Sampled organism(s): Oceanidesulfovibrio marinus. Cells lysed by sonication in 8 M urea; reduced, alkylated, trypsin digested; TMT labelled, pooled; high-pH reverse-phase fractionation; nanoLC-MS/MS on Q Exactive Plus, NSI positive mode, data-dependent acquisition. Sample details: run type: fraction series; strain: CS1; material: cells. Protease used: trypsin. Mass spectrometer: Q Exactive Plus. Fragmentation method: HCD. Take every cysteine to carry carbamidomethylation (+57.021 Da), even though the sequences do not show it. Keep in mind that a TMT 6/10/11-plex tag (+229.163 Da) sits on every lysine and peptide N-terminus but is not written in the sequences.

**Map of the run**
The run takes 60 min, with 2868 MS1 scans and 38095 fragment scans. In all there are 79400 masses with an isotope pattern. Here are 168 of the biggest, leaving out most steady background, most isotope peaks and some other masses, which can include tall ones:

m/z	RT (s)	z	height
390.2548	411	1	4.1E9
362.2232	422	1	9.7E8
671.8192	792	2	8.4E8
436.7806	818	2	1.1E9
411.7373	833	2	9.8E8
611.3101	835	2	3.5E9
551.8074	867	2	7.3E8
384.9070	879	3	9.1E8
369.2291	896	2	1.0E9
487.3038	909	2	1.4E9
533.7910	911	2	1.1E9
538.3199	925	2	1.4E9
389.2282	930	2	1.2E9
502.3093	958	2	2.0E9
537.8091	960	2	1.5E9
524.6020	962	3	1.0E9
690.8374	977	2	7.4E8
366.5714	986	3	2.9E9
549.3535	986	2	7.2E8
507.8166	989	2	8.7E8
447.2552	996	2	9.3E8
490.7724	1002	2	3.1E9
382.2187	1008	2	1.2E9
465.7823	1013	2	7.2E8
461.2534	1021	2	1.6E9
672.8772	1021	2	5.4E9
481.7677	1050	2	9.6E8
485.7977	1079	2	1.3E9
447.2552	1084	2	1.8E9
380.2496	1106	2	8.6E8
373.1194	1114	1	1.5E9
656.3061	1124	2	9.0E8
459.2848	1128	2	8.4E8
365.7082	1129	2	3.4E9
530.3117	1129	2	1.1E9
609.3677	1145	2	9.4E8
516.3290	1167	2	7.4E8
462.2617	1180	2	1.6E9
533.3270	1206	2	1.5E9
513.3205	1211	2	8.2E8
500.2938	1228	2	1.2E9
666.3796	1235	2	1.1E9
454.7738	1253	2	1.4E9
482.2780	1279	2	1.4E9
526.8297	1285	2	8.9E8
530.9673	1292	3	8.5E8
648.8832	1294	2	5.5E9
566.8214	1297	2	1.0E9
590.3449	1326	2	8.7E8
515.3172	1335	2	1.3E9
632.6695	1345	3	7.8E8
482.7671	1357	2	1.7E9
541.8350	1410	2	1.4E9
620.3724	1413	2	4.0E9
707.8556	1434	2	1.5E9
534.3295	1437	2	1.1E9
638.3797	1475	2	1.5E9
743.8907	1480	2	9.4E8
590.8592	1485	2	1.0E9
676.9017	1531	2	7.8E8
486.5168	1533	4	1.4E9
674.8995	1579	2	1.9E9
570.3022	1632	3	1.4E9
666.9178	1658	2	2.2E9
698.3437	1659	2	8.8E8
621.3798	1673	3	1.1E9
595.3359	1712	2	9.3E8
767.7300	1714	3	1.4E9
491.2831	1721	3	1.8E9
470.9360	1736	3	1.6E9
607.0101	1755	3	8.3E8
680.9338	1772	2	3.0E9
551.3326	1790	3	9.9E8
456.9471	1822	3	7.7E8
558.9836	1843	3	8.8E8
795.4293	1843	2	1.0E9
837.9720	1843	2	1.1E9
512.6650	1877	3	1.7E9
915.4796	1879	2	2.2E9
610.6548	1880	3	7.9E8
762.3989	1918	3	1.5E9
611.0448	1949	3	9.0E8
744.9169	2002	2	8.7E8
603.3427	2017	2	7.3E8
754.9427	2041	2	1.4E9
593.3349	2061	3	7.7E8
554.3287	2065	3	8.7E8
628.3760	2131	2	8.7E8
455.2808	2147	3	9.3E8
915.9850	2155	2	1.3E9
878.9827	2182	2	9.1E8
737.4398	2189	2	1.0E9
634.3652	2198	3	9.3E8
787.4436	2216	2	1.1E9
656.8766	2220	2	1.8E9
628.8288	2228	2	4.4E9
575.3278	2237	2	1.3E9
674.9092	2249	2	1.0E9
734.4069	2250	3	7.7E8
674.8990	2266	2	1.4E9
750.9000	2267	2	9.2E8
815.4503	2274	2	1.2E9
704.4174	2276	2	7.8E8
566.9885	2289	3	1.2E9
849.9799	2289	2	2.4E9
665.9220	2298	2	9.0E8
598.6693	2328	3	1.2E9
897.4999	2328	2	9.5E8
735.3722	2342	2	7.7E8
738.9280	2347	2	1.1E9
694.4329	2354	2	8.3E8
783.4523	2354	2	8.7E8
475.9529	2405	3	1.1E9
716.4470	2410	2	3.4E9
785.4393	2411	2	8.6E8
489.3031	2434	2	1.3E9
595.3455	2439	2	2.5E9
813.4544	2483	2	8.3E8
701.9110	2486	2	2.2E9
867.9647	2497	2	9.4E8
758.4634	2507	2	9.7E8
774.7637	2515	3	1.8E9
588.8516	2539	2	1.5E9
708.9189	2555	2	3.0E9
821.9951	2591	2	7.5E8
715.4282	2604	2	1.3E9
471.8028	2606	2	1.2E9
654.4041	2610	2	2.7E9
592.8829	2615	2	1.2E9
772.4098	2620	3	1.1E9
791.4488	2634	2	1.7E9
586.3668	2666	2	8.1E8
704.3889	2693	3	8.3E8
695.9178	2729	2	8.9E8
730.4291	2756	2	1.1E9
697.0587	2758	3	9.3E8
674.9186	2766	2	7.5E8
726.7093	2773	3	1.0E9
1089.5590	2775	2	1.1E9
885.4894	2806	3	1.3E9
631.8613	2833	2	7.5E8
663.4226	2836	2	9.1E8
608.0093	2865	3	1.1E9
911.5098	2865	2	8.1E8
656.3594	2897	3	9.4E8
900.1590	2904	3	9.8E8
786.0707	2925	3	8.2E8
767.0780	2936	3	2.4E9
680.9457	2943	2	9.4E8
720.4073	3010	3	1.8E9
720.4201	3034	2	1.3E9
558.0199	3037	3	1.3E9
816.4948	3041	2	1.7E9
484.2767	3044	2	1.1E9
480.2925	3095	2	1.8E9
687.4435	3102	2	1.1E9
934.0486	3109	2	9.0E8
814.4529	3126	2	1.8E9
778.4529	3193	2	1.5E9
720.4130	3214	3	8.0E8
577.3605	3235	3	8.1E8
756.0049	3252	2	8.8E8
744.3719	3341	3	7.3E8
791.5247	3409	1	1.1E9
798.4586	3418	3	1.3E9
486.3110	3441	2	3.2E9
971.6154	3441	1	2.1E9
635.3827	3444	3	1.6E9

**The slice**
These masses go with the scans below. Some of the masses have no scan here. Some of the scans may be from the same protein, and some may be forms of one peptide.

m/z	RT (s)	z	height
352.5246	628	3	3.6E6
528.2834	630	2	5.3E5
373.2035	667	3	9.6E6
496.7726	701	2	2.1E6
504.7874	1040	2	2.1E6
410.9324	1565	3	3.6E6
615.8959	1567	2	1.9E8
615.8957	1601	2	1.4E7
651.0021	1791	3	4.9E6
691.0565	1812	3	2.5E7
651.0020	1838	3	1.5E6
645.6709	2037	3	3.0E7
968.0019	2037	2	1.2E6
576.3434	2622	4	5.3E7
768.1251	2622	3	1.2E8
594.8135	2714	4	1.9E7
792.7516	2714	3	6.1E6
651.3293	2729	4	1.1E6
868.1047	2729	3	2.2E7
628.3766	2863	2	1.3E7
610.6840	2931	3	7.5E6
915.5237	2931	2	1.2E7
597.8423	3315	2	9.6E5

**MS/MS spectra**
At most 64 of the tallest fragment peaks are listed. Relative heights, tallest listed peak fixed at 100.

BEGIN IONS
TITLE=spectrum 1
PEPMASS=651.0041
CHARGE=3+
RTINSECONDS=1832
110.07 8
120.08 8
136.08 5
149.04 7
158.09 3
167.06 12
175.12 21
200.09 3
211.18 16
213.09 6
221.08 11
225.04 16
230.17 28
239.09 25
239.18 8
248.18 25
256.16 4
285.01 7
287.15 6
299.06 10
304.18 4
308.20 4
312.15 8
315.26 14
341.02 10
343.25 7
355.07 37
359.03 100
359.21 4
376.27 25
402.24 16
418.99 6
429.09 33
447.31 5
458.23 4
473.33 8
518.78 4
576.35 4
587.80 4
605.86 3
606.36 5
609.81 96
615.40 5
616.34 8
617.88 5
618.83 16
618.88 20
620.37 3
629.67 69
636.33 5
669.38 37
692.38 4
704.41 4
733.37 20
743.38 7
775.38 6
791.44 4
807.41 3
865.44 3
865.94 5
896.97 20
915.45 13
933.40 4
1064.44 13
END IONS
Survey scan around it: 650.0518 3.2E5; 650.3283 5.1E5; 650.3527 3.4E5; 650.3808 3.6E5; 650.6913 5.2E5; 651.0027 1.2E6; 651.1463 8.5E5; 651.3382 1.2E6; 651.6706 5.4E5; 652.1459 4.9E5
Assignments: y1 +R at 175.12 | y3 +QV at 402.24 | y5 +VD at 616.34 | y8 +PSD at 915.45 | y8^2 at 458.23 | y10^2 +FR at 609.81 | b1 +I at 343.25 | b5 at 733.37 | b7^2 +FR at 518.78 | b12^2 at 775.38 | y1-17 at 158.09 | b5-64 at 669.38 | a1 at 315.26 | parent-64^3 at 629.67 | F immonium at 120.08 | tag ion at 230.17
ID: IM(ox)AGDFRPSDVDQVR
Conf.: 90%
Source protein: Aminoglycoside phosphotransferase family protein (E8L03_17850, A0ABX6NJ33)

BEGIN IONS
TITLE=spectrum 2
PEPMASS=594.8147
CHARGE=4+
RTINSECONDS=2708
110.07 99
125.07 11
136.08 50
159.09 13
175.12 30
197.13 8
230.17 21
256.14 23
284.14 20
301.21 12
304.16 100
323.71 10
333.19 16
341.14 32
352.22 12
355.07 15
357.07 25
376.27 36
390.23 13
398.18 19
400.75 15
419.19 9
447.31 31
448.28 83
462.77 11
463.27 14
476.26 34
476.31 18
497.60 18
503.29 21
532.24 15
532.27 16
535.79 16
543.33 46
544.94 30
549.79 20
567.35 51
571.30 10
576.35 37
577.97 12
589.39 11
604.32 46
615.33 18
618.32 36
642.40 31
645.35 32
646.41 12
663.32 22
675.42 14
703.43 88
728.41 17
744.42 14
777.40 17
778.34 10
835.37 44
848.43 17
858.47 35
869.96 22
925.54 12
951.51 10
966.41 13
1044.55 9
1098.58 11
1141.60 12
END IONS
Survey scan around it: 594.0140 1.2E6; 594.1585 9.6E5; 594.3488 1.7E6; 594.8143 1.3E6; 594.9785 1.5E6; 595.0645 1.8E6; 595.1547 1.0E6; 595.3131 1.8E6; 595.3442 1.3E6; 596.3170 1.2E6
Assignments: y1 +R at 175.12 | y2 +E at 304.16 | y3 +D at 419.19 | y4 +I at 532.27 | y5 +L at 645.35 | y6 +V at 744.42 | y7 +N at 858.47 | y8 +W at 1044.55 | y9 +P at 1141.60 | y9^2 at 571.30 | b3 +LAE at 543.33 | b4 +V at 642.40 | b5^2 +H at 390.23 | b7 +GD at 951.51 | b7^2 at 476.26 | b8 +F at 1098.58 | b8^2 at 549.79 | b9^2 +H at 618.32 | b12^3 +PWN at 544.94 | b13^3 +V at 577.97 | int PWN at 398.18 | H immonium at 110.07 | W immonium at 159.09 | tag ion at 230.17
ID: LAEVHGDFHPWNVLIDER
Conf.: 99%
Source protein: Aminoglycoside phosphotransferase family protein (E8L03_17850, A0ABX6NJ33)
Likely co-fragmented peptide: QAGEILTYVEAK/3 at m/z 594.01, with y1 at 376.27 | y2 at 447.31 | y3 at 576.35 | b4 at 615.33 | y4 at 675.42 | b5 at 728.41

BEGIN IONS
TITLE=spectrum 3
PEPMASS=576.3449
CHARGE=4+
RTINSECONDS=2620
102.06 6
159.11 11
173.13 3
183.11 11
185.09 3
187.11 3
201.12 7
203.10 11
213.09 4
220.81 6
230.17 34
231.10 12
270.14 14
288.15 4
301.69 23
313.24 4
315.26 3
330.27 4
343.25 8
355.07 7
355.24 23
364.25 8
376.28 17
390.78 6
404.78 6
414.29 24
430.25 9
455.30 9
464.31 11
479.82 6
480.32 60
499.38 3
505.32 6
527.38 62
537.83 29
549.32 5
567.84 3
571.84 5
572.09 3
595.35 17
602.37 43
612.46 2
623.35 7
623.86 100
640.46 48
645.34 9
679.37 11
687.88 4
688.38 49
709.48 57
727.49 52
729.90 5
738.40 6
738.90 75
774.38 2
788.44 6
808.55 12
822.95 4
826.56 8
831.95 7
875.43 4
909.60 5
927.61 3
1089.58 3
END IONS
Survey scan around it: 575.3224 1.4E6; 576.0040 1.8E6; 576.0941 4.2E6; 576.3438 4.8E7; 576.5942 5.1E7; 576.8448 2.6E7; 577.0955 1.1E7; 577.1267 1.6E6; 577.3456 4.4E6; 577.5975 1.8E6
Assignments: y1 +K at 376.28 | y2 +E at 505.32 | y3 +P at 602.37 | y3^2 at 301.69 | y4^2 +K at 480.32 | y5^2 +D at 537.83 | y6^2 +D at 595.35 | y7^2 +G at 623.86 | y8^2 +E at 688.38 | y9^2 +T at 738.90 | y10^2 +V at 788.44 | y11^2 +S at 831.95 | b1 +I at 343.25 | b2 +A at 414.29 | b3 +L at 527.38 | b4 +L at 640.46 | b5 +S at 727.49 | b6 +V at 826.56 | b7 +T at 927.61 | y8-18^2 at 679.37 | y9-18^2 at 729.90 | y11-18^2 at 822.95 | b5-18 at 709.48 | b6-18 at 808.55 | b7-18 at 909.60 | a1 at 315.26 | a3 at 499.38 | a4 at 612.46 | parent-18^4 at 571.84 | parent-17^4 at 572.09 | int SV-28 at 159.11 | int LS-28 at 173.13 | int LS-18 at 183.11 | int SV at 187.11 | int LS at 201.12 | int TE-28 at 203.10 | int TE-18 at 213.09 | int TE at 231.10 | int SVT-18 at 270.14 | int SVT at 288.15 | int GDDK at 645.34 | E immonium at 102.06 | tag ion at 230.17
ID: IALLSVTEGDDKPEK
Conf.: 99%
Source protein: Hydrogenase accessory protein HypB (hypB, A0A6P1ZDI0)

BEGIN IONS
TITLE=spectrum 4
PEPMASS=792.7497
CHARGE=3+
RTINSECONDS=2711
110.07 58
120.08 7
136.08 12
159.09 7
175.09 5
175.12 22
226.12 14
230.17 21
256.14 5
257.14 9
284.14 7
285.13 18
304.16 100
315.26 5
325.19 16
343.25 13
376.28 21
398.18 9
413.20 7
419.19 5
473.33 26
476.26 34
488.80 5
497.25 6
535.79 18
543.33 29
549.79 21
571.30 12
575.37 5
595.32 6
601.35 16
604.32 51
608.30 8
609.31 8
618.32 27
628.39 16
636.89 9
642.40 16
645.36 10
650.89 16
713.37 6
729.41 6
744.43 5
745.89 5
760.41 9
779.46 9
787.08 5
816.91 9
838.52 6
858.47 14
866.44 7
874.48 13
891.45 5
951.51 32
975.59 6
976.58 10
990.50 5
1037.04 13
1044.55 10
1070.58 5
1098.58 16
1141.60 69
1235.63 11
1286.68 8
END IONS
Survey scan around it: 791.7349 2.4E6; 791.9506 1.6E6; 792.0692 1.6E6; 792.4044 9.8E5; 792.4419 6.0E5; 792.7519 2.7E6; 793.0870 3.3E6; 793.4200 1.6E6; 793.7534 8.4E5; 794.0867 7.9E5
Same neutral mass as scan 2, in a different charge state and at about the same time. Recurring here: scan 2's y2, y3, y5, y6, y7, y8, y9 and y9^2.
Assignments: y1 +R at 175.12 | y2 +E at 304.16 | y3 +D at 419.19 | y5 +LI at 645.36 | y6 +V at 744.43 | y7 +N at 858.47 | y8 +W at 1044.55 | y9 +P at 1141.60 | y9^2 at 571.30 | y11^2 +FH at 713.37 | b1 +L at 343.25 | b3 +AE at 543.33 | b4 +V at 642.40 | b5 +H at 779.46 | b7 +GD at 951.51 | b7^2 at 476.26 | b8 +F at 1098.58 | b8^2 at 549.79 | b9 +H at 1235.63 | b9^2 at 618.32 | b12^2 +PWN at 816.91 | b13^2 +V at 866.44 | b16^2 +LID at 1037.04 | a1 at 315.26 | a8 at 1070.58 | int PW-28 at 256.14 | int FH-28 at 257.14 | int PW at 284.14 | int FH at 285.13 | int PWN at 398.18 | int PWNV at 497.25 | H immonium at 110.07 | F immonium at 120.08 | W immonium at 159.09 | tag ion at 230.17
ID: LAEVHGDFHPWNVLIDER
Conf.: 99%
Source protein: Aminoglycoside phosphotransferase family protein (E8L03_17850, A0ABX6NJ33)

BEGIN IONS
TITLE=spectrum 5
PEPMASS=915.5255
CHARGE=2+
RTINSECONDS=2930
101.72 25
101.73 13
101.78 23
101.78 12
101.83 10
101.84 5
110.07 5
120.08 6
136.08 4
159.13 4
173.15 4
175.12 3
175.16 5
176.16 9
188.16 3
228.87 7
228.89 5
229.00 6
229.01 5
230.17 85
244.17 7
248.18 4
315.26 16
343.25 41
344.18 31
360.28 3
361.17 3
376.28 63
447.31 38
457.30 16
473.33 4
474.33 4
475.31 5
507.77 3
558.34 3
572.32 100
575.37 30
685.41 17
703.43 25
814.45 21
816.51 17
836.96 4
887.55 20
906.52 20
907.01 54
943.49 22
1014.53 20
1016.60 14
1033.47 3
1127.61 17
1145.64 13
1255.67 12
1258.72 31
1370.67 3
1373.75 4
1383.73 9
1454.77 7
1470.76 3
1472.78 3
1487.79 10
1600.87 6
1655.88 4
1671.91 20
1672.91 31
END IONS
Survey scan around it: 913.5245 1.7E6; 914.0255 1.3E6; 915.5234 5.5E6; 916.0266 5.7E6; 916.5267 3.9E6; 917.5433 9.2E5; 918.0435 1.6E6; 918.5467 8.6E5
Assignments: y1 +K at 376.28 | y2 +A at 447.31 | y3 +Q at 575.37 | y4 +Q at 703.43 | y5 +L at 816.51 | y6 +A at 887.55 | y7 +E at 1016.60 | y8 +E at 1145.64 | y9 +L at 1258.72 | y10 +D at 1373.75 | y11 +N at 1487.79 | b1 +L at 343.25 | b2 +N at 457.30 | b3 +D at 572.32 | b4 +L at 685.41 | b5 +E at 814.45 | b6 +E at 943.49 | b7 +A at 1014.53 | b8 +L at 1127.61 | b9 +Q at 1255.67 | b10 +Q at 1383.73 | b11 +A at 1454.77 | y3-17 at 558.34 | y11-17 at 1470.76 | a1 at 315.26 | parent-18^2 at 906.52 | parent-17^2 at 907.01 | tag ion at 230.17
ID: LNDLEEALQQAK
Conf.: 99%
Source protein: Keratin, type II cytoskeletal 2 epidermal (KRT2, P35908, Homo sapiens) (or a close relative), a common contaminant

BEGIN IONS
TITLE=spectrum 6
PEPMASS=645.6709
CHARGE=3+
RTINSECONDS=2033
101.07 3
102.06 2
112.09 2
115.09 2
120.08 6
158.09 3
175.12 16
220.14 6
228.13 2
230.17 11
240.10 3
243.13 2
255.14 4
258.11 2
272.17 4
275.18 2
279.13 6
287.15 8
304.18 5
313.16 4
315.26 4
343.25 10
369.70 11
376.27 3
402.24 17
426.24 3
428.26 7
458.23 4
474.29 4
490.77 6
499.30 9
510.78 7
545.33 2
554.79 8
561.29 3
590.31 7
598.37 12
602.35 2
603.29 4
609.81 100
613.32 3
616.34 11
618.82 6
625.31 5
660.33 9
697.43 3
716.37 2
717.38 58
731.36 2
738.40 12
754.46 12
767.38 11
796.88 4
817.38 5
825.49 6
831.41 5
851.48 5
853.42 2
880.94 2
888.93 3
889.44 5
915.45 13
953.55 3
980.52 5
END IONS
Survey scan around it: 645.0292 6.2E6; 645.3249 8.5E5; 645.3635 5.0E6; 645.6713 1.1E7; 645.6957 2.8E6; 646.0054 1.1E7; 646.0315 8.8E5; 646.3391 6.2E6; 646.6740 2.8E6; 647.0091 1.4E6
Compared with scan 1, this peptide measures about 16.00 Da lighter. Shared peaks include that scan's b1, y1, y3, y5, y8, y8^2 and y10^2. Moved by the same mass, divided by the ion's charge: that scan's b5 to 717.38, b7^2 to 510.78, b12^2 to 767.38.
Assignments: y1 +R at 175.12 | y3 +QV at 402.24 | y5 +VD at 616.34 | y6 +D at 731.36 | y8 +PS at 915.45 | y8^2 at 458.23 | y10^2 +FR at 609.81 | y14^2 at 796.88 | b1 +I at 343.25 | b2 +M at 474.29 | b3 +A at 545.33 | b4 +G at 602.35 | b5 +D at 717.38 | b7^2 +FR at 510.78 | b10^2 +PSD at 660.33 | b12^2 +VD at 767.38 | b13^2 +Q at 831.41 | b14^2 +V at 880.94 | y1-17 at 158.09 | a1 at 315.26 | int QV at 228.13 | int FR at 304.18 | Q immonium at 101.07 | R-17 immonium at 112.09 | F immonium at 120.08 | tag ion at 230.17
ID: IMAGDFRPSDVDQVR
Conf.: 99%
Source protein: Aminoglycoside phosphotransferase family protein (E8L03_17850, A0ABX6NJ33)

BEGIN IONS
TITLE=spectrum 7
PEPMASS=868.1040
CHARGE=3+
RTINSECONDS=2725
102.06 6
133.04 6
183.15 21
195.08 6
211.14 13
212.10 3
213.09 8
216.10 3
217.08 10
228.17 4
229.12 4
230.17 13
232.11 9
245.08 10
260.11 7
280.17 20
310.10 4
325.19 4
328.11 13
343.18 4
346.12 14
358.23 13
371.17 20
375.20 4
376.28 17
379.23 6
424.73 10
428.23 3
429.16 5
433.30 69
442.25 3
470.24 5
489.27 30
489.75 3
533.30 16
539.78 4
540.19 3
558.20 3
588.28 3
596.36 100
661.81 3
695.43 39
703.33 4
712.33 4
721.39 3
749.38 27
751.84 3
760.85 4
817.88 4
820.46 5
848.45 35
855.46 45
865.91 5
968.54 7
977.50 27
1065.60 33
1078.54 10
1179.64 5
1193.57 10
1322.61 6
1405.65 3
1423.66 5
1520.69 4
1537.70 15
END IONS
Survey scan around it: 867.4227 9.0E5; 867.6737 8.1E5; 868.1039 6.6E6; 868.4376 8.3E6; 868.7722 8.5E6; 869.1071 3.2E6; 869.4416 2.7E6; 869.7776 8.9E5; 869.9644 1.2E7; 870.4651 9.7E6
Assignments: y1 +K at 376.28 | y2 +G at 433.30 | y3 +Y at 596.36 | y4 +V at 695.43 | y5 +C at 855.46 | y5^2 at 428.23 | y6 +L at 968.54 | y7 +P at 1065.60 | y7^2 at 533.30 | y8 +N at 1179.64 | b1 +Q at 358.23 | b2 +M at 489.27 | b4 +PY at 749.38 | b5 +V at 848.45 | b6 +E at 977.50 | b7 +T at 1078.54 | b8 +D at 1193.57 | b9 +E at 1322.61 | b10 +T at 1423.66 | b11 +N at 1537.70 | b10-18 at 1405.65 | b11-17 at 1520.69 | a4 at 721.39 | a5 at 820.46 | int PL-28 at 183.15 | int PL at 211.14 | int NP at 212.10 | int TN at 216.10 | int TD at 217.08 | int VE at 229.12 | int CV-28 at 232.11 | int DE at 245.08 | int CV at 260.11 | int NPL at 325.19 | int ETD-18 at 328.11 | int ETD at 346.12 | int PLC at 371.17 | int PLCV at 470.24 | E immonium at 102.06 | C(cam) immonium at 133.04 | tag ion at 230.17
ID: QMPYVETDETNPLCVYGK
Conf.: 99%
Source protein: dTDP-4-dehydrorhamnose reductase (rfbD, A0A6P1ZIN2)

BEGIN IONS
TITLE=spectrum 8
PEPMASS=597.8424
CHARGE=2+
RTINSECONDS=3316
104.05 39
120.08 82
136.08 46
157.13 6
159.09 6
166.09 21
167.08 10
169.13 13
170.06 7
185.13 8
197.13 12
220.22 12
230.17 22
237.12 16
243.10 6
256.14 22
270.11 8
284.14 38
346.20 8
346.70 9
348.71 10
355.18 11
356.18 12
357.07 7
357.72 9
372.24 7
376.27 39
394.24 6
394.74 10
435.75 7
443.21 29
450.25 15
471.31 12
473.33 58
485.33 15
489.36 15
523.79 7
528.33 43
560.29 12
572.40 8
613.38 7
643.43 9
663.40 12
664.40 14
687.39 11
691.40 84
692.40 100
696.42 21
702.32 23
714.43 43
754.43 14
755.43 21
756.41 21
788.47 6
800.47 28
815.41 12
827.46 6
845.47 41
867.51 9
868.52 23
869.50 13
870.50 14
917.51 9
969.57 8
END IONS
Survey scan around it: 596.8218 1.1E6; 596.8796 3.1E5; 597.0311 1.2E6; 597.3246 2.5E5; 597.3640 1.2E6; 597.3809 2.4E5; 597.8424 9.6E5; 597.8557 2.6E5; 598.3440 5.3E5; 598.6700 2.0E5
Assignments: y1 +F at 166.09 | y2 +A at 237.12 | b3 +GVV at 485.33 | b5 +AG at 613.38 | b6 +T at 714.43 | b7 +M at 845.47 | b6-18 at 696.42 | b7-18 at 827.46 | M immonium at 104.05 | F immonium at 120.08 | tag ion at 230.17
ID: GVVAGTMLAF
Conf.: 99%
Source protein: Molybdenum transport system permease (modB, A0A6P1ZJ66)

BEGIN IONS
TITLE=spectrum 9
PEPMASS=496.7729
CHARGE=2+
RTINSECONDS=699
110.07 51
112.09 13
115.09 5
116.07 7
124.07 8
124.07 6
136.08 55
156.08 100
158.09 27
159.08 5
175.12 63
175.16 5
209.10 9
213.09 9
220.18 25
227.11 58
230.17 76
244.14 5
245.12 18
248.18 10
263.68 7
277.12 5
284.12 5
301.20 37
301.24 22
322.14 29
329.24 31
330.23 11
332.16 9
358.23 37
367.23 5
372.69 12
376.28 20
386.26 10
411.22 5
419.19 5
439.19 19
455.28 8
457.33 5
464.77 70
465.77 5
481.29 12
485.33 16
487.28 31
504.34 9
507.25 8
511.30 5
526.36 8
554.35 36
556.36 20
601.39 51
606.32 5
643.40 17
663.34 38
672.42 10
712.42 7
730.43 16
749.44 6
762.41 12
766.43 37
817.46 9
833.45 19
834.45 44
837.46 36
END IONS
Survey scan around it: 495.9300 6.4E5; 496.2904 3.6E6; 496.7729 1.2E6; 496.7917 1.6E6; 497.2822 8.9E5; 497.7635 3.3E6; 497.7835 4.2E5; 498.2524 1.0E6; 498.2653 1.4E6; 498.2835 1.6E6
Assignments: y1 +H at 156.08 | y2 +A at 227.11 | y4 +PD at 439.19 | b1 +Q at 358.23 | b2 +P at 455.28 | b3 +V at 554.35 | b5 +PD at 766.43 | b6 +A at 837.46 | y2-18 at 209.10 | a1 at 330.23 | a3 at 526.36 | int PDA at 284.12 | H immonium at 110.07 | tag ion at 230.17
ID: QPVPDAH
Conf.: 98%
Source protein: Sodium:proton antiporter (DQK91_11815, A0A6P1ZIR1)

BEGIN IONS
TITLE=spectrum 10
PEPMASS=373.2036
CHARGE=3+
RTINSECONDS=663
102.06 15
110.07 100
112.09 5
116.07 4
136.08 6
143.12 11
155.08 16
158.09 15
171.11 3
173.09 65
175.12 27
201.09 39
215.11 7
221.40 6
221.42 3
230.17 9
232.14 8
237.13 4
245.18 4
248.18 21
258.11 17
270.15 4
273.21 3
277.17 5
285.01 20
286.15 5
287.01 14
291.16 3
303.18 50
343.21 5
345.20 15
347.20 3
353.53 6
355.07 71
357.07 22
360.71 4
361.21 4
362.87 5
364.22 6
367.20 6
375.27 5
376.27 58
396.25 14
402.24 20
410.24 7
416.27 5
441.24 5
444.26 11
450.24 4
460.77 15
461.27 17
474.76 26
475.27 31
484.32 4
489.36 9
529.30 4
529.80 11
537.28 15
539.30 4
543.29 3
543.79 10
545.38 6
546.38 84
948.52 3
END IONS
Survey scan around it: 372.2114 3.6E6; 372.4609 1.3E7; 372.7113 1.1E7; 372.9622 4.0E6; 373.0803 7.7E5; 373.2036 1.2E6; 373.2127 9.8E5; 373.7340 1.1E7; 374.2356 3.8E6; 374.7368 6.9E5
Assignments: y1 +R at 175.12 | y3 +QF at 450.24 | y4 +S at 537.28 | b1 +D at 345.20 | b2 +V at 444.26 | b3^2 +H at 291.16 | y1-17 at 158.09 | a2 at 416.27 | parent-18^3 at 367.20 | H immonium at 110.07 | R-17 immonium at 112.09 | tag ion at 230.17
ID: DVHSQFR
Conf.: 75%
Lower-ranked matches: DVHSFQR (confidence 20%)
The peaks leave doubt about the order of one residue pair.
Source protein: HlyD family type I secretion periplasmic adaptor subunit (DQK91_20990, A0A6P1ZAA8), if the peptide is right

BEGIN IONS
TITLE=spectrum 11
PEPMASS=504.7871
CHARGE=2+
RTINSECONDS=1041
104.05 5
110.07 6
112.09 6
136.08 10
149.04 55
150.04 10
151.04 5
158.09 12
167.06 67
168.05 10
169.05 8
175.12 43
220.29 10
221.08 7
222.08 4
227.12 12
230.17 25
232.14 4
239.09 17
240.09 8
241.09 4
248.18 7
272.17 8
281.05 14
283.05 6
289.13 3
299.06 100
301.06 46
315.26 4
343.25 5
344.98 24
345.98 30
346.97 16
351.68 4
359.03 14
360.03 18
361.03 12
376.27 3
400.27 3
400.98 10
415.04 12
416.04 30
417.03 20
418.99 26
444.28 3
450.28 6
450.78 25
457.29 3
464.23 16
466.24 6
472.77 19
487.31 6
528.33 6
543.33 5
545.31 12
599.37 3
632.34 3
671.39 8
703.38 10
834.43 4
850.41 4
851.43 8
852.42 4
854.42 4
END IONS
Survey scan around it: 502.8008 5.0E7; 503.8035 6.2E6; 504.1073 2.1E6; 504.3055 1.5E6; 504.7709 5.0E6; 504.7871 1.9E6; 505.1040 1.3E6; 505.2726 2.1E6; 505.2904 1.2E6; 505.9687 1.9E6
Assignments: y1 +R at 175.12 | y4 +AGY at 466.24 | b1 +I at 343.25 | b3 +AE at 543.33 | b5 +AG at 671.39 | y1-17 at 158.09 | a1 at 315.26 | R-17 immonium at 112.09 | Y immonium at 136.08 | tag ion at 230.17
ID: IAEAGYR
Conf.: 90%
Source protein: Glycosyltransferase, GT2 family (E8L03_04725, A0ABX6NCG6)
Likely co-fragmented peptide: LSDSAMR/2 at m/z 504.77, with y4 at 464.23 | b3 at 545.31 | b4 at 632.34 | b5 at 703.38 | b6 at 834.43

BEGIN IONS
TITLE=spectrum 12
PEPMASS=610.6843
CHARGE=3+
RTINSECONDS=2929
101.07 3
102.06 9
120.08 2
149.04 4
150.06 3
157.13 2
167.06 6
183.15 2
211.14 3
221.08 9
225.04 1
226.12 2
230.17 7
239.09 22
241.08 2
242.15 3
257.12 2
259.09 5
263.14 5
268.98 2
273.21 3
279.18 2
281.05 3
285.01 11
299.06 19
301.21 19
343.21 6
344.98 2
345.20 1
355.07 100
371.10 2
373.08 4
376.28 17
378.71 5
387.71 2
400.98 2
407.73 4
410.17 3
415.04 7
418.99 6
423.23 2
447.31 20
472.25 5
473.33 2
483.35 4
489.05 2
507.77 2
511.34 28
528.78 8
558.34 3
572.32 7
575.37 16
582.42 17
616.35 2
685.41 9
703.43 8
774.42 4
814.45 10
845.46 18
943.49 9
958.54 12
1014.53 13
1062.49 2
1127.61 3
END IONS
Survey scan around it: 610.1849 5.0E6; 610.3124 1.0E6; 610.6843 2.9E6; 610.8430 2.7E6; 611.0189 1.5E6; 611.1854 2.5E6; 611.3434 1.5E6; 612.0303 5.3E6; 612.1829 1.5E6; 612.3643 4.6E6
Same neutral mass as scan 5, at another charge and at about the same time. Shared peaks include scan 5's b5, b6, b7, b8, y1, y2, y3 and y4.
Assignments: y1 +K at 376.28 | y2 +A at 447.31 | y3 +Q at 575.37 | y4 +Q at 703.43 | b3 +LND at 572.32 | b4 +L at 685.41 | b5 +E at 814.45 | b6 +E at 943.49 | b7 +A at 1014.53 | b8 +L at 1127.61 | y3-17 at 558.34 | Q immonium at 101.07 | E immonium at 102.06 | tag ion at 230.17
ID: LNDLEEALQQAK
Conf.: 99%
Source protein: Keratin, type II cytoskeletal 2 epidermal (KRT2, P35908, Homo sapiens) (or a close relative), a common contaminant

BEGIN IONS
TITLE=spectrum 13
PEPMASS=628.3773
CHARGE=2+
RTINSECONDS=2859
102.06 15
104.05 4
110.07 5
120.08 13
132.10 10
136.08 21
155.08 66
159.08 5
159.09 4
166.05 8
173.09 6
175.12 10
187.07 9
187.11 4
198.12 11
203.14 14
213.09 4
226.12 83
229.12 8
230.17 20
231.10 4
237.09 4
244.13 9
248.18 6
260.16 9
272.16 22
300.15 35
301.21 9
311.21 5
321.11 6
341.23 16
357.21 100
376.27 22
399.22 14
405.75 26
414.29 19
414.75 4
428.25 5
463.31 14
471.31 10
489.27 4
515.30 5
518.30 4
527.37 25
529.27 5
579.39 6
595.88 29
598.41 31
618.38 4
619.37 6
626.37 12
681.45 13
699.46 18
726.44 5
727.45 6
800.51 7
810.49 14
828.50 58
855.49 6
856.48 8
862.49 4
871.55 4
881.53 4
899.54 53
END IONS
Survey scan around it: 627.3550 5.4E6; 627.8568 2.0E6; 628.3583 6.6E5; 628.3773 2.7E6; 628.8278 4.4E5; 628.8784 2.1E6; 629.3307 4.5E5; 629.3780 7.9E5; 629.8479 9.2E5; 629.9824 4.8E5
Assignments: y1 +L at 132.10 | y2 +A at 203.14 | y3 +G at 260.16 | y4 +P at 357.21 | y5 +A at 428.25 | b1 +A at 301.21 | b2 +L at 414.29 | b3 +L at 527.37 | b4 +A at 598.41 | b5 +T at 699.46 | b6 +E at 828.50 | b7 +A at 899.54 | b5-18 at 681.45 | b6-18 at 810.49 | b7-18 at 881.53 | a6 at 800.51 | a7 at 871.55 | parent-18^2 at 619.37 | int APG at 226.12 | E immonium at 102.06 | tag ion at 230.17
ID: ALLATEAPGAL
Conf.: 99%
Source protein: dTDP-4-dehydrorhamnose reductase (rfbD, A0A6P1ZIN2)

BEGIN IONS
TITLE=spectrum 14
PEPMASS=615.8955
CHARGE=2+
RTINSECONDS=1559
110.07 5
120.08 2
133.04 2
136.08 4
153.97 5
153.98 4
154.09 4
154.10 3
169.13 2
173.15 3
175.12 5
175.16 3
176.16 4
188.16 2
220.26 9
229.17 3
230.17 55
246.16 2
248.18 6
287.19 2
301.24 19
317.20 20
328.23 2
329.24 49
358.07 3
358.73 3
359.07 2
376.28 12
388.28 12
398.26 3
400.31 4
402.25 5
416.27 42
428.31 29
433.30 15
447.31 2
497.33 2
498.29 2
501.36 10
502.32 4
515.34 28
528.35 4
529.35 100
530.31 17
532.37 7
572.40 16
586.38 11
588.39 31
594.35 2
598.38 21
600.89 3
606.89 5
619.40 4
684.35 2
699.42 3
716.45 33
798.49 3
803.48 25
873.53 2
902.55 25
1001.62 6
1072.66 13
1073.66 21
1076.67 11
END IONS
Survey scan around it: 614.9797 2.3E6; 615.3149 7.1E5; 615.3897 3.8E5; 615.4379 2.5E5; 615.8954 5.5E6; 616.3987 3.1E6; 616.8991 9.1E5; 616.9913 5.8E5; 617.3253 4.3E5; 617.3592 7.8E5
Assignments: y1 +K at 376.28 | y2 +G at 433.30 | y3 +V at 532.37 | y4 +S at 619.40 | y5 +P at 716.45 | y5^2 at 358.73 | y6 +S at 803.48 | y7 +V at 902.55 | b1 +V at 329.24 | b2 +V at 428.31 | b3 +S at 515.34 | b5 +PS at 699.42 | b6 +V at 798.49 | y2-17 at 416.27 | b3-18 at 497.33 | a1 at 301.24 | a2 at 400.31 | parent-18^2 at 606.89 | tag ion at 230.17
ID: VVSPSVGK
Conf.: 99%
Source protein: NADH-quinone oxidoreductase subunit M (DQK91_03435, A0A6P1ZKV0)

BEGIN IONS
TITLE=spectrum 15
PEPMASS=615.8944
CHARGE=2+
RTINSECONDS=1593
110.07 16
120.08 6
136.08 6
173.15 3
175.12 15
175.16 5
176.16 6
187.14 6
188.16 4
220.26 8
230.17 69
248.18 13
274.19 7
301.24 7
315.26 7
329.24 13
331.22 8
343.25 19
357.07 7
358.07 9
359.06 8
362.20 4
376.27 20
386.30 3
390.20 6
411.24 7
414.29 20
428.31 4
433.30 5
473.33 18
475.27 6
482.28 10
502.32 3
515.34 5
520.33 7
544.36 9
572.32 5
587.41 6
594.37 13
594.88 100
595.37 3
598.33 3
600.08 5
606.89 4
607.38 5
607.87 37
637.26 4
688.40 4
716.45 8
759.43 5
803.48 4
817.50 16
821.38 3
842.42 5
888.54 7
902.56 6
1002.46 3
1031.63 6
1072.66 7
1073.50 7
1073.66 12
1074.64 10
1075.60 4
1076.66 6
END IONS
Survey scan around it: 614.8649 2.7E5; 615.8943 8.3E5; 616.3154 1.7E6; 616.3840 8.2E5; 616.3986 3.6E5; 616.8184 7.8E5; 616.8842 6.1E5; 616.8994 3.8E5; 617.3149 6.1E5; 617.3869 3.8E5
Same precursor as scan 14. Recurring here: scan 14's b1, b2, b3, y1, y2, y5 and y6.
Assignments: y1 +K at 376.27 | y2 +G at 433.30 | y5 +PSV at 716.45 | y6 +S at 803.48 | b1 +V at 329.24 | b2 +V at 428.31 | b3 +S at 515.34 | b4-18 at 594.37 | a1 at 301.24 | parent-18^2 at 606.89 | parent-17^2 at 607.38 | tag ion at 230.17
ID: VVSPSVGK
Conf.: 80%
Lower-ranked matches: VVSPVSGK (confidence 10%)
The peaks leave doubt about the order of one residue pair.
Source protein: NADH-quinone oxidoreductase subunit M (DQK91_03435, A0A6P1ZKV0), if the peptide is right

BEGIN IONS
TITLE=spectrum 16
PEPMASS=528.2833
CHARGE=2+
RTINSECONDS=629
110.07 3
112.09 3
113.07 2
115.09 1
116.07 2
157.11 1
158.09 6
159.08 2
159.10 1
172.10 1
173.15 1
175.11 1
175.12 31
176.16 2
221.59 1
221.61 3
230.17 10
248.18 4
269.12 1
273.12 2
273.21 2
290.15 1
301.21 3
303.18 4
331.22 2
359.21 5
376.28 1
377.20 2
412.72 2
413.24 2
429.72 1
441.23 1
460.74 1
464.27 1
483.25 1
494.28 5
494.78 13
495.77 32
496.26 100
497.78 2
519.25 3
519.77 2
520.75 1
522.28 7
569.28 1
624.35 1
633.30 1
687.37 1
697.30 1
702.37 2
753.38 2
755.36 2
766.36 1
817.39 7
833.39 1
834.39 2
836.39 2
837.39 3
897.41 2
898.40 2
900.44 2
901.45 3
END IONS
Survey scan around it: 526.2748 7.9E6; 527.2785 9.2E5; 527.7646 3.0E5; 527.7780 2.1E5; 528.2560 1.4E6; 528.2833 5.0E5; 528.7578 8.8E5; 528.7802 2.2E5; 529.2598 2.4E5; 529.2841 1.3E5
Assignments: y1 +R at 175.12 | y3 +AG at 303.18 | y5 +HE at 569.28 | y6 +W at 755.36 | b1 +A at 301.21 | b3 +WH at 624.35 | b4 +E at 753.38 | b4^2 at 377.20 | b5^2 +A at 412.72 | b6^2 +G at 441.23 | y1-18 at 157.11 | y1-17 at 158.09 | a1 at 273.21 | parent-17^2 at 519.77 | H immonium at 110.07 | R-17 immonium at 112.09 | tag ion at 230.17
ID: AWHEAGR
Conf.: 95%
Source protein: HlyD family type I secretion periplasmic adaptor subunit (DQK91_20990, A0A6P1ZAA8)

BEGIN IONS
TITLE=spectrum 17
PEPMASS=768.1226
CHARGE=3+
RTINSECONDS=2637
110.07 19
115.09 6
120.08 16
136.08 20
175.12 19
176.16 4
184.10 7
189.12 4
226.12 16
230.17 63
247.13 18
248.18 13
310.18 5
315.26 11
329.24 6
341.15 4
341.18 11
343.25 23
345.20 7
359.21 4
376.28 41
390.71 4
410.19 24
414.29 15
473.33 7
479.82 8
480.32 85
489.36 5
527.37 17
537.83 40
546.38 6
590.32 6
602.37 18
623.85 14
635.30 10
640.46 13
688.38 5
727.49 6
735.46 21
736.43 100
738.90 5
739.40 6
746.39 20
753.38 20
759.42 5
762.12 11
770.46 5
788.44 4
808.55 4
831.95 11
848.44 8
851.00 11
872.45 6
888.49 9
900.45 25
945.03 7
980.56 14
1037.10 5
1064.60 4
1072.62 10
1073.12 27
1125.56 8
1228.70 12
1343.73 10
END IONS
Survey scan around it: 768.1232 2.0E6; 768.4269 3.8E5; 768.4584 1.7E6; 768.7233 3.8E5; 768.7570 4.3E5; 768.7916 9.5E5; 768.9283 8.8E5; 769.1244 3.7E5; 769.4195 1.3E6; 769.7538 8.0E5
The same neutral mass as scan 3, in a different charge state and at about the same time. Recurring here: scan 3's y3, y4^2, y5^2, y7^2, y8^2, y9^2, y10^2 and y11^2.
Assignments: y1 +K at 376.28 | y3 +PE at 602.37 | y4^2 +K at 480.32 | y5^2 +D at 537.83 | y7^2 +GD at 623.85 | y8^2 +E at 688.38 | y9^2 +T at 738.90 | y10^2 +V at 788.44 | y11^2 +S at 831.95 | y12^2 +L at 888.49 | y13^2 +L at 945.03 | y14^2 +A at 980.56 | b1 +I at 343.25 | b2 +A at 414.29 | b3 +L at 527.37 | b4 +L at 640.46 | b5 +S at 727.49 | b10 at 1228.70 | b11 +D at 1343.73 | b12^2 +K at 851.00 | b6-18 at 808.55 | a1 at 315.26 | tag ion at 230.17 | y9^2 13C at 739.40
ID: IALLSVTEGDDKPEK
Conf.: 99%
Source protein: Hydrogenase accessory protein HypB (hypB, A0A6P1ZDI0)

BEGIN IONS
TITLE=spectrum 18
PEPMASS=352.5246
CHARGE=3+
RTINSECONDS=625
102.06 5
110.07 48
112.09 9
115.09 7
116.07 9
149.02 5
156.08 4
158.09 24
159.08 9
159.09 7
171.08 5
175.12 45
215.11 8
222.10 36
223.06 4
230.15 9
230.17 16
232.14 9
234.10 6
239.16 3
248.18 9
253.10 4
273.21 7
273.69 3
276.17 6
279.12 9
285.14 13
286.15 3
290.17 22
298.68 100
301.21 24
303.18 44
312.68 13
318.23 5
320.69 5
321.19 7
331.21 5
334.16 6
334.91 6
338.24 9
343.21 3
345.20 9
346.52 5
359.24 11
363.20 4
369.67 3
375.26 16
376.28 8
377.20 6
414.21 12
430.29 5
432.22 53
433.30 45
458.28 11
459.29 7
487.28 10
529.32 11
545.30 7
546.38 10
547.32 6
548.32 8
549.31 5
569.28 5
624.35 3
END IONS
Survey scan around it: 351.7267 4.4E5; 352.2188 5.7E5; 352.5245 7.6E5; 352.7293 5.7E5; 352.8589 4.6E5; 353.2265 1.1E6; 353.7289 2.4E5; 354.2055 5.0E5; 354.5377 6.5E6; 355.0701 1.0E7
The same neutral mass as scan 16, in a different charge state and at about the same time. The peaks in common include scan 16's b1, b3, b4^2, y1, y3 and y5.
Assignments: y1 +R at 175.12 | y2 +G at 232.14 | y3 +A at 303.18 | y4 +E at 432.22 | y5 +H at 569.28 | y5^2 at 285.14 | b1 +A at 301.21 | b2 +W at 487.28 | b3 +H at 624.35 | b3^2 at 312.68 | b4^2 +E at 377.20 | y1-17 at 158.09 | y2-17 at 215.11 | y3-17 at 286.15 | y4-18 at 414.21 | y6-17^2 at 369.67 | a1 at 273.21 | a2 at 459.29 | parent-18^3 at 346.52 | E immonium at 102.06 | H immonium at 110.07 | R-17 immonium at 112.09 | W immonium at 159.09 | tag ion at 230.17
ID: AWHEAGR
Conf.: 99%
Source protein: HlyD family type I secretion periplasmic adaptor subunit (DQK91_20990, A0A6P1ZAA8)

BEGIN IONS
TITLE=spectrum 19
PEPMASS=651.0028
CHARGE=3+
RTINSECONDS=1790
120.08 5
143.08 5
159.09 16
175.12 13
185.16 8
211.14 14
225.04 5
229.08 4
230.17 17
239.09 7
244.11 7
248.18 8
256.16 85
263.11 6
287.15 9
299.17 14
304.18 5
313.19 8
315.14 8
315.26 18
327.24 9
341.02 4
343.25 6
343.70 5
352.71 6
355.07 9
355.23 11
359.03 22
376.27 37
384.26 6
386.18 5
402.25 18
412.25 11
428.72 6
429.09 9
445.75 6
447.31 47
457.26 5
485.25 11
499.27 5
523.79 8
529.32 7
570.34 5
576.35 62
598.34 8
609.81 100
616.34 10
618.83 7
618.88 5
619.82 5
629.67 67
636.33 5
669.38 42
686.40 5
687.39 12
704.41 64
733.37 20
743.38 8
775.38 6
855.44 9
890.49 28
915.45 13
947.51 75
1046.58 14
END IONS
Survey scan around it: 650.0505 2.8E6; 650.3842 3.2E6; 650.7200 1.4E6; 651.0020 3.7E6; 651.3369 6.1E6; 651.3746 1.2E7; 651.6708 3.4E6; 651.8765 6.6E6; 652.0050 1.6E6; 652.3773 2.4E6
The same precursor as scan 1. Shared peaks include scan 1's b1, b5, b12^2, y1, y3, y5, y8 and y10^2.
Assignments: y1 +R at 175.12 | y3 +QV at 402.25 | y5 +VD at 616.34 | y8 +PSD at 915.45 | y10^2 +FR at 609.81 | b1 +I at 343.25 | b5 at 733.37 | b12^2 at 775.38 | y4-18 at 499.27 | y5-18 at 598.34 | b5-64 at 669.38 | a1 at 315.26 | parent-64^3 at 629.67 | F immonium at 120.08 | tag ion at 230.17
ID: IM(ox)AGDFRPSDVDQVR
Conf.: 90%
Source protein: Aminoglycoside phosphotransferase family protein (E8L03_17850, A0ABX6NJ33)

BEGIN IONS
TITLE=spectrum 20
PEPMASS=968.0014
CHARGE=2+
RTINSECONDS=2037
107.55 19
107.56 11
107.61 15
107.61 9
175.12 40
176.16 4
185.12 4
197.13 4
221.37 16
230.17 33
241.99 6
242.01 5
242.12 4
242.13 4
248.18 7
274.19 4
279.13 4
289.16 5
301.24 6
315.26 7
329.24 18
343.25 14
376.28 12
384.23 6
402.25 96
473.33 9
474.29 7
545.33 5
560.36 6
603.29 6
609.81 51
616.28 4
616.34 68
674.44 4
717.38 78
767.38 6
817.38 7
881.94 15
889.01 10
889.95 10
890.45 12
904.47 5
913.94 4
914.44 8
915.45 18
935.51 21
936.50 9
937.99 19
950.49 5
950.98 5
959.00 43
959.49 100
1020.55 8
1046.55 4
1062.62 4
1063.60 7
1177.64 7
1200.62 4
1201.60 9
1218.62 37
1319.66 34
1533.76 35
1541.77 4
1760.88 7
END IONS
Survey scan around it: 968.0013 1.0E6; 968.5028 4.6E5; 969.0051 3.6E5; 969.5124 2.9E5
The same neutral mass as scan 6, in a different charge state and at about the same time. The peaks in common include scan 6's b3, b5, b12^2, y1, y3, y5, y8 and y10^2.
Assignments: y1 +R at 175.12 | y2 +V at 274.19 | y3 +Q at 402.25 | y5 +VD at 616.34 | y8 +PSD at 915.45 | y10 +FR at 1218.62 | y10^2 at 609.81 | b1 +I at 343.25 | b2 +M at 474.29 | b3 +A at 545.33 | b5 +GD at 717.38 | b7 +FR at 1020.55 | b10 +PSD at 1319.66 | b12 +VD at 1533.76 | b12^2 at 767.38 | b14 +QV at 1760.88 | y3-18 at 384.23 | y10-18 at 1200.62 | y10-17 at 1201.60 | a1 at 315.26 | parent-18^2 at 959.00 | parent-17^2 at 959.49 | tag ion at 230.17
ID: IMAGDFRPSDVDQVR
Conf.: 99%
Source protein: Aminoglycoside phosphotransferase family protein (E8L03_17850, A0ABX6NJ33)

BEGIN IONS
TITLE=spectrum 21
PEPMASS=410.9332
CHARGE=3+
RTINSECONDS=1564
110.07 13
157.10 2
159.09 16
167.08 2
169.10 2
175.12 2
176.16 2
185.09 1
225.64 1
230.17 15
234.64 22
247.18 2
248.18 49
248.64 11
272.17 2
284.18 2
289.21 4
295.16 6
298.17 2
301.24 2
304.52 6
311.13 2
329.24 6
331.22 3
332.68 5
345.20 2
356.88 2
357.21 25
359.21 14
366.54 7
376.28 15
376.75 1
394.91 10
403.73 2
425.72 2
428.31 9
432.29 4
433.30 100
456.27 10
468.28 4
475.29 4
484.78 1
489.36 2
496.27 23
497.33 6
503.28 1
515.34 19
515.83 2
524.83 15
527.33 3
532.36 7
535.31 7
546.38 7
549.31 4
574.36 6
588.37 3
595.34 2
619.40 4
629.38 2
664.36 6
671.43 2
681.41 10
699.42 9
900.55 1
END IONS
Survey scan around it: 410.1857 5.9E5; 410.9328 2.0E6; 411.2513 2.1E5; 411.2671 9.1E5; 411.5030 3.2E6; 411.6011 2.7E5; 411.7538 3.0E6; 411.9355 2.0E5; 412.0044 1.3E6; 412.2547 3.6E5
Same neutral mass as scan 14, in a different charge state and at about the same time. The peaks in common include scan 14's b1, b2, b3, b5, y1, y2, y3 and y4.
Assignments: y1 +K at 376.28 | y2 +G at 433.30 | y3 +V at 532.36 | y4 +S at 619.40 | b1 +V at 329.24 | b2 +V at 428.31 | b3 +S at 515.34 | b5 +PS at 699.42 | b3-18 at 497.33 | b5-18 at 681.41 | a1 at 301.24 | a5 at 671.43 | tag ion at 230.17
ID: VVSPSVGK
Conf.: 99%
Source protein: NADH-quinone oxidoreductase subunit M (DQK91_03435, A0A6P1ZKV0)

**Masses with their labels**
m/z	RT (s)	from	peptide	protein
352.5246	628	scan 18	AWHEAGR	HlyD family type I secretion periplasmic adaptor subunit (A0A6P1ZAA8)
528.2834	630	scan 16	AWHEAGR	HlyD family type I secretion periplasmic adaptor subunit (A0A6P1ZAA8)
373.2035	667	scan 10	DVHSQFR (uncertain)	HlyD family type I secretion periplasmic adaptor subunit (A0A6P1ZAA8), if the peptide is right
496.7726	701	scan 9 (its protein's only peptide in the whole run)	QPVPDAH	Sodium:proton antiporter (A0A6P1ZIR1) (rests on one peptide)
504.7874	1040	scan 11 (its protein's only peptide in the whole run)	IAEAGYR	Glycosyltransferase, GT2 family (A0ABX6NCG6) (rests on one peptide)
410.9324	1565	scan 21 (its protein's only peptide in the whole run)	VVSPSVGK	NADH-quinone oxidoreductase subunit M (A0A6P1ZKV0) (rests on one peptide)
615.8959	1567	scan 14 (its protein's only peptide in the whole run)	VVSPSVGK	NADH-quinone oxidoreductase subunit M (A0A6P1ZKV0) (rests on one peptide)
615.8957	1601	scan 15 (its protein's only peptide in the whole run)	VVSPSVGK (uncertain)	NADH-quinone oxidoreductase subunit M (A0A6P1ZKV0), if the peptide is right (rests on one peptide)
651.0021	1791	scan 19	IM(ox)AGDFRPSDVDQVR	Aminoglycoside phosphotransferase family protein (A0ABX6NJ33)
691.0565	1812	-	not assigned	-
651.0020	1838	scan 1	IM(ox)AGDFRPSDVDQVR	Aminoglycoside phosphotransferase family protein (A0ABX6NJ33)
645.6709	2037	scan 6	IMAGDFRPSDVDQVR	Aminoglycoside phosphotransferase family protein (A0ABX6NJ33)
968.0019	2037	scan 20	IMAGDFRPSDVDQVR	Aminoglycoside phosphotransferase family protein (A0ABX6NJ33)
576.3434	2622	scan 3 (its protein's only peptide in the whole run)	IALLSVTEGDDKPEK	hypB (rests on one peptide)
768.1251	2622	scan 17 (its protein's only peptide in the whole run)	IALLSVTEGDDKPEK	hypB (rests on one peptide)
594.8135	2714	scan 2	LAEVHGDFHPWNVLIDER	Aminoglycoside phosphotransferase family protein (A0ABX6NJ33)
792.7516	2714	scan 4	LAEVHGDFHPWNVLIDER	Aminoglycoside phosphotransferase family protein (A0ABX6NJ33)
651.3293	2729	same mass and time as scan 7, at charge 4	QMPYVETDETNPLCVYGK	rfbD
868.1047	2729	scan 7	QMPYVETDETNPLCVYGK	rfbD
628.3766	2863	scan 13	ALLATEAPGAL	rfbD
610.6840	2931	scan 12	LNDLEEALQQAK	KRT2 of Homo sapiens (or a close relative), a contaminant
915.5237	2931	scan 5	LNDLEEALQQAK	KRT2 of Homo sapiens (or a close relative), a contaminant
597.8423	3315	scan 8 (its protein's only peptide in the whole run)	GVVAGTMLAF	modB (rests on one peptide)

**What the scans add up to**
- Scans 1, 2, 4, 6, 19 and 20: 2 peptides of Aminoglycoside phosphotransferase family protein (E8L03_17850, A0ABX6NJ33). These scans cover residues 137-151 and 226-243 of its 371 residues.
- Scans 7 and 13: 2 peptides of dTDP-4-dehydrorhamnose reductase (rfbD, A0A6P1ZIN2). These scans cover residues 118-135 and 143-153 of its 293 residues.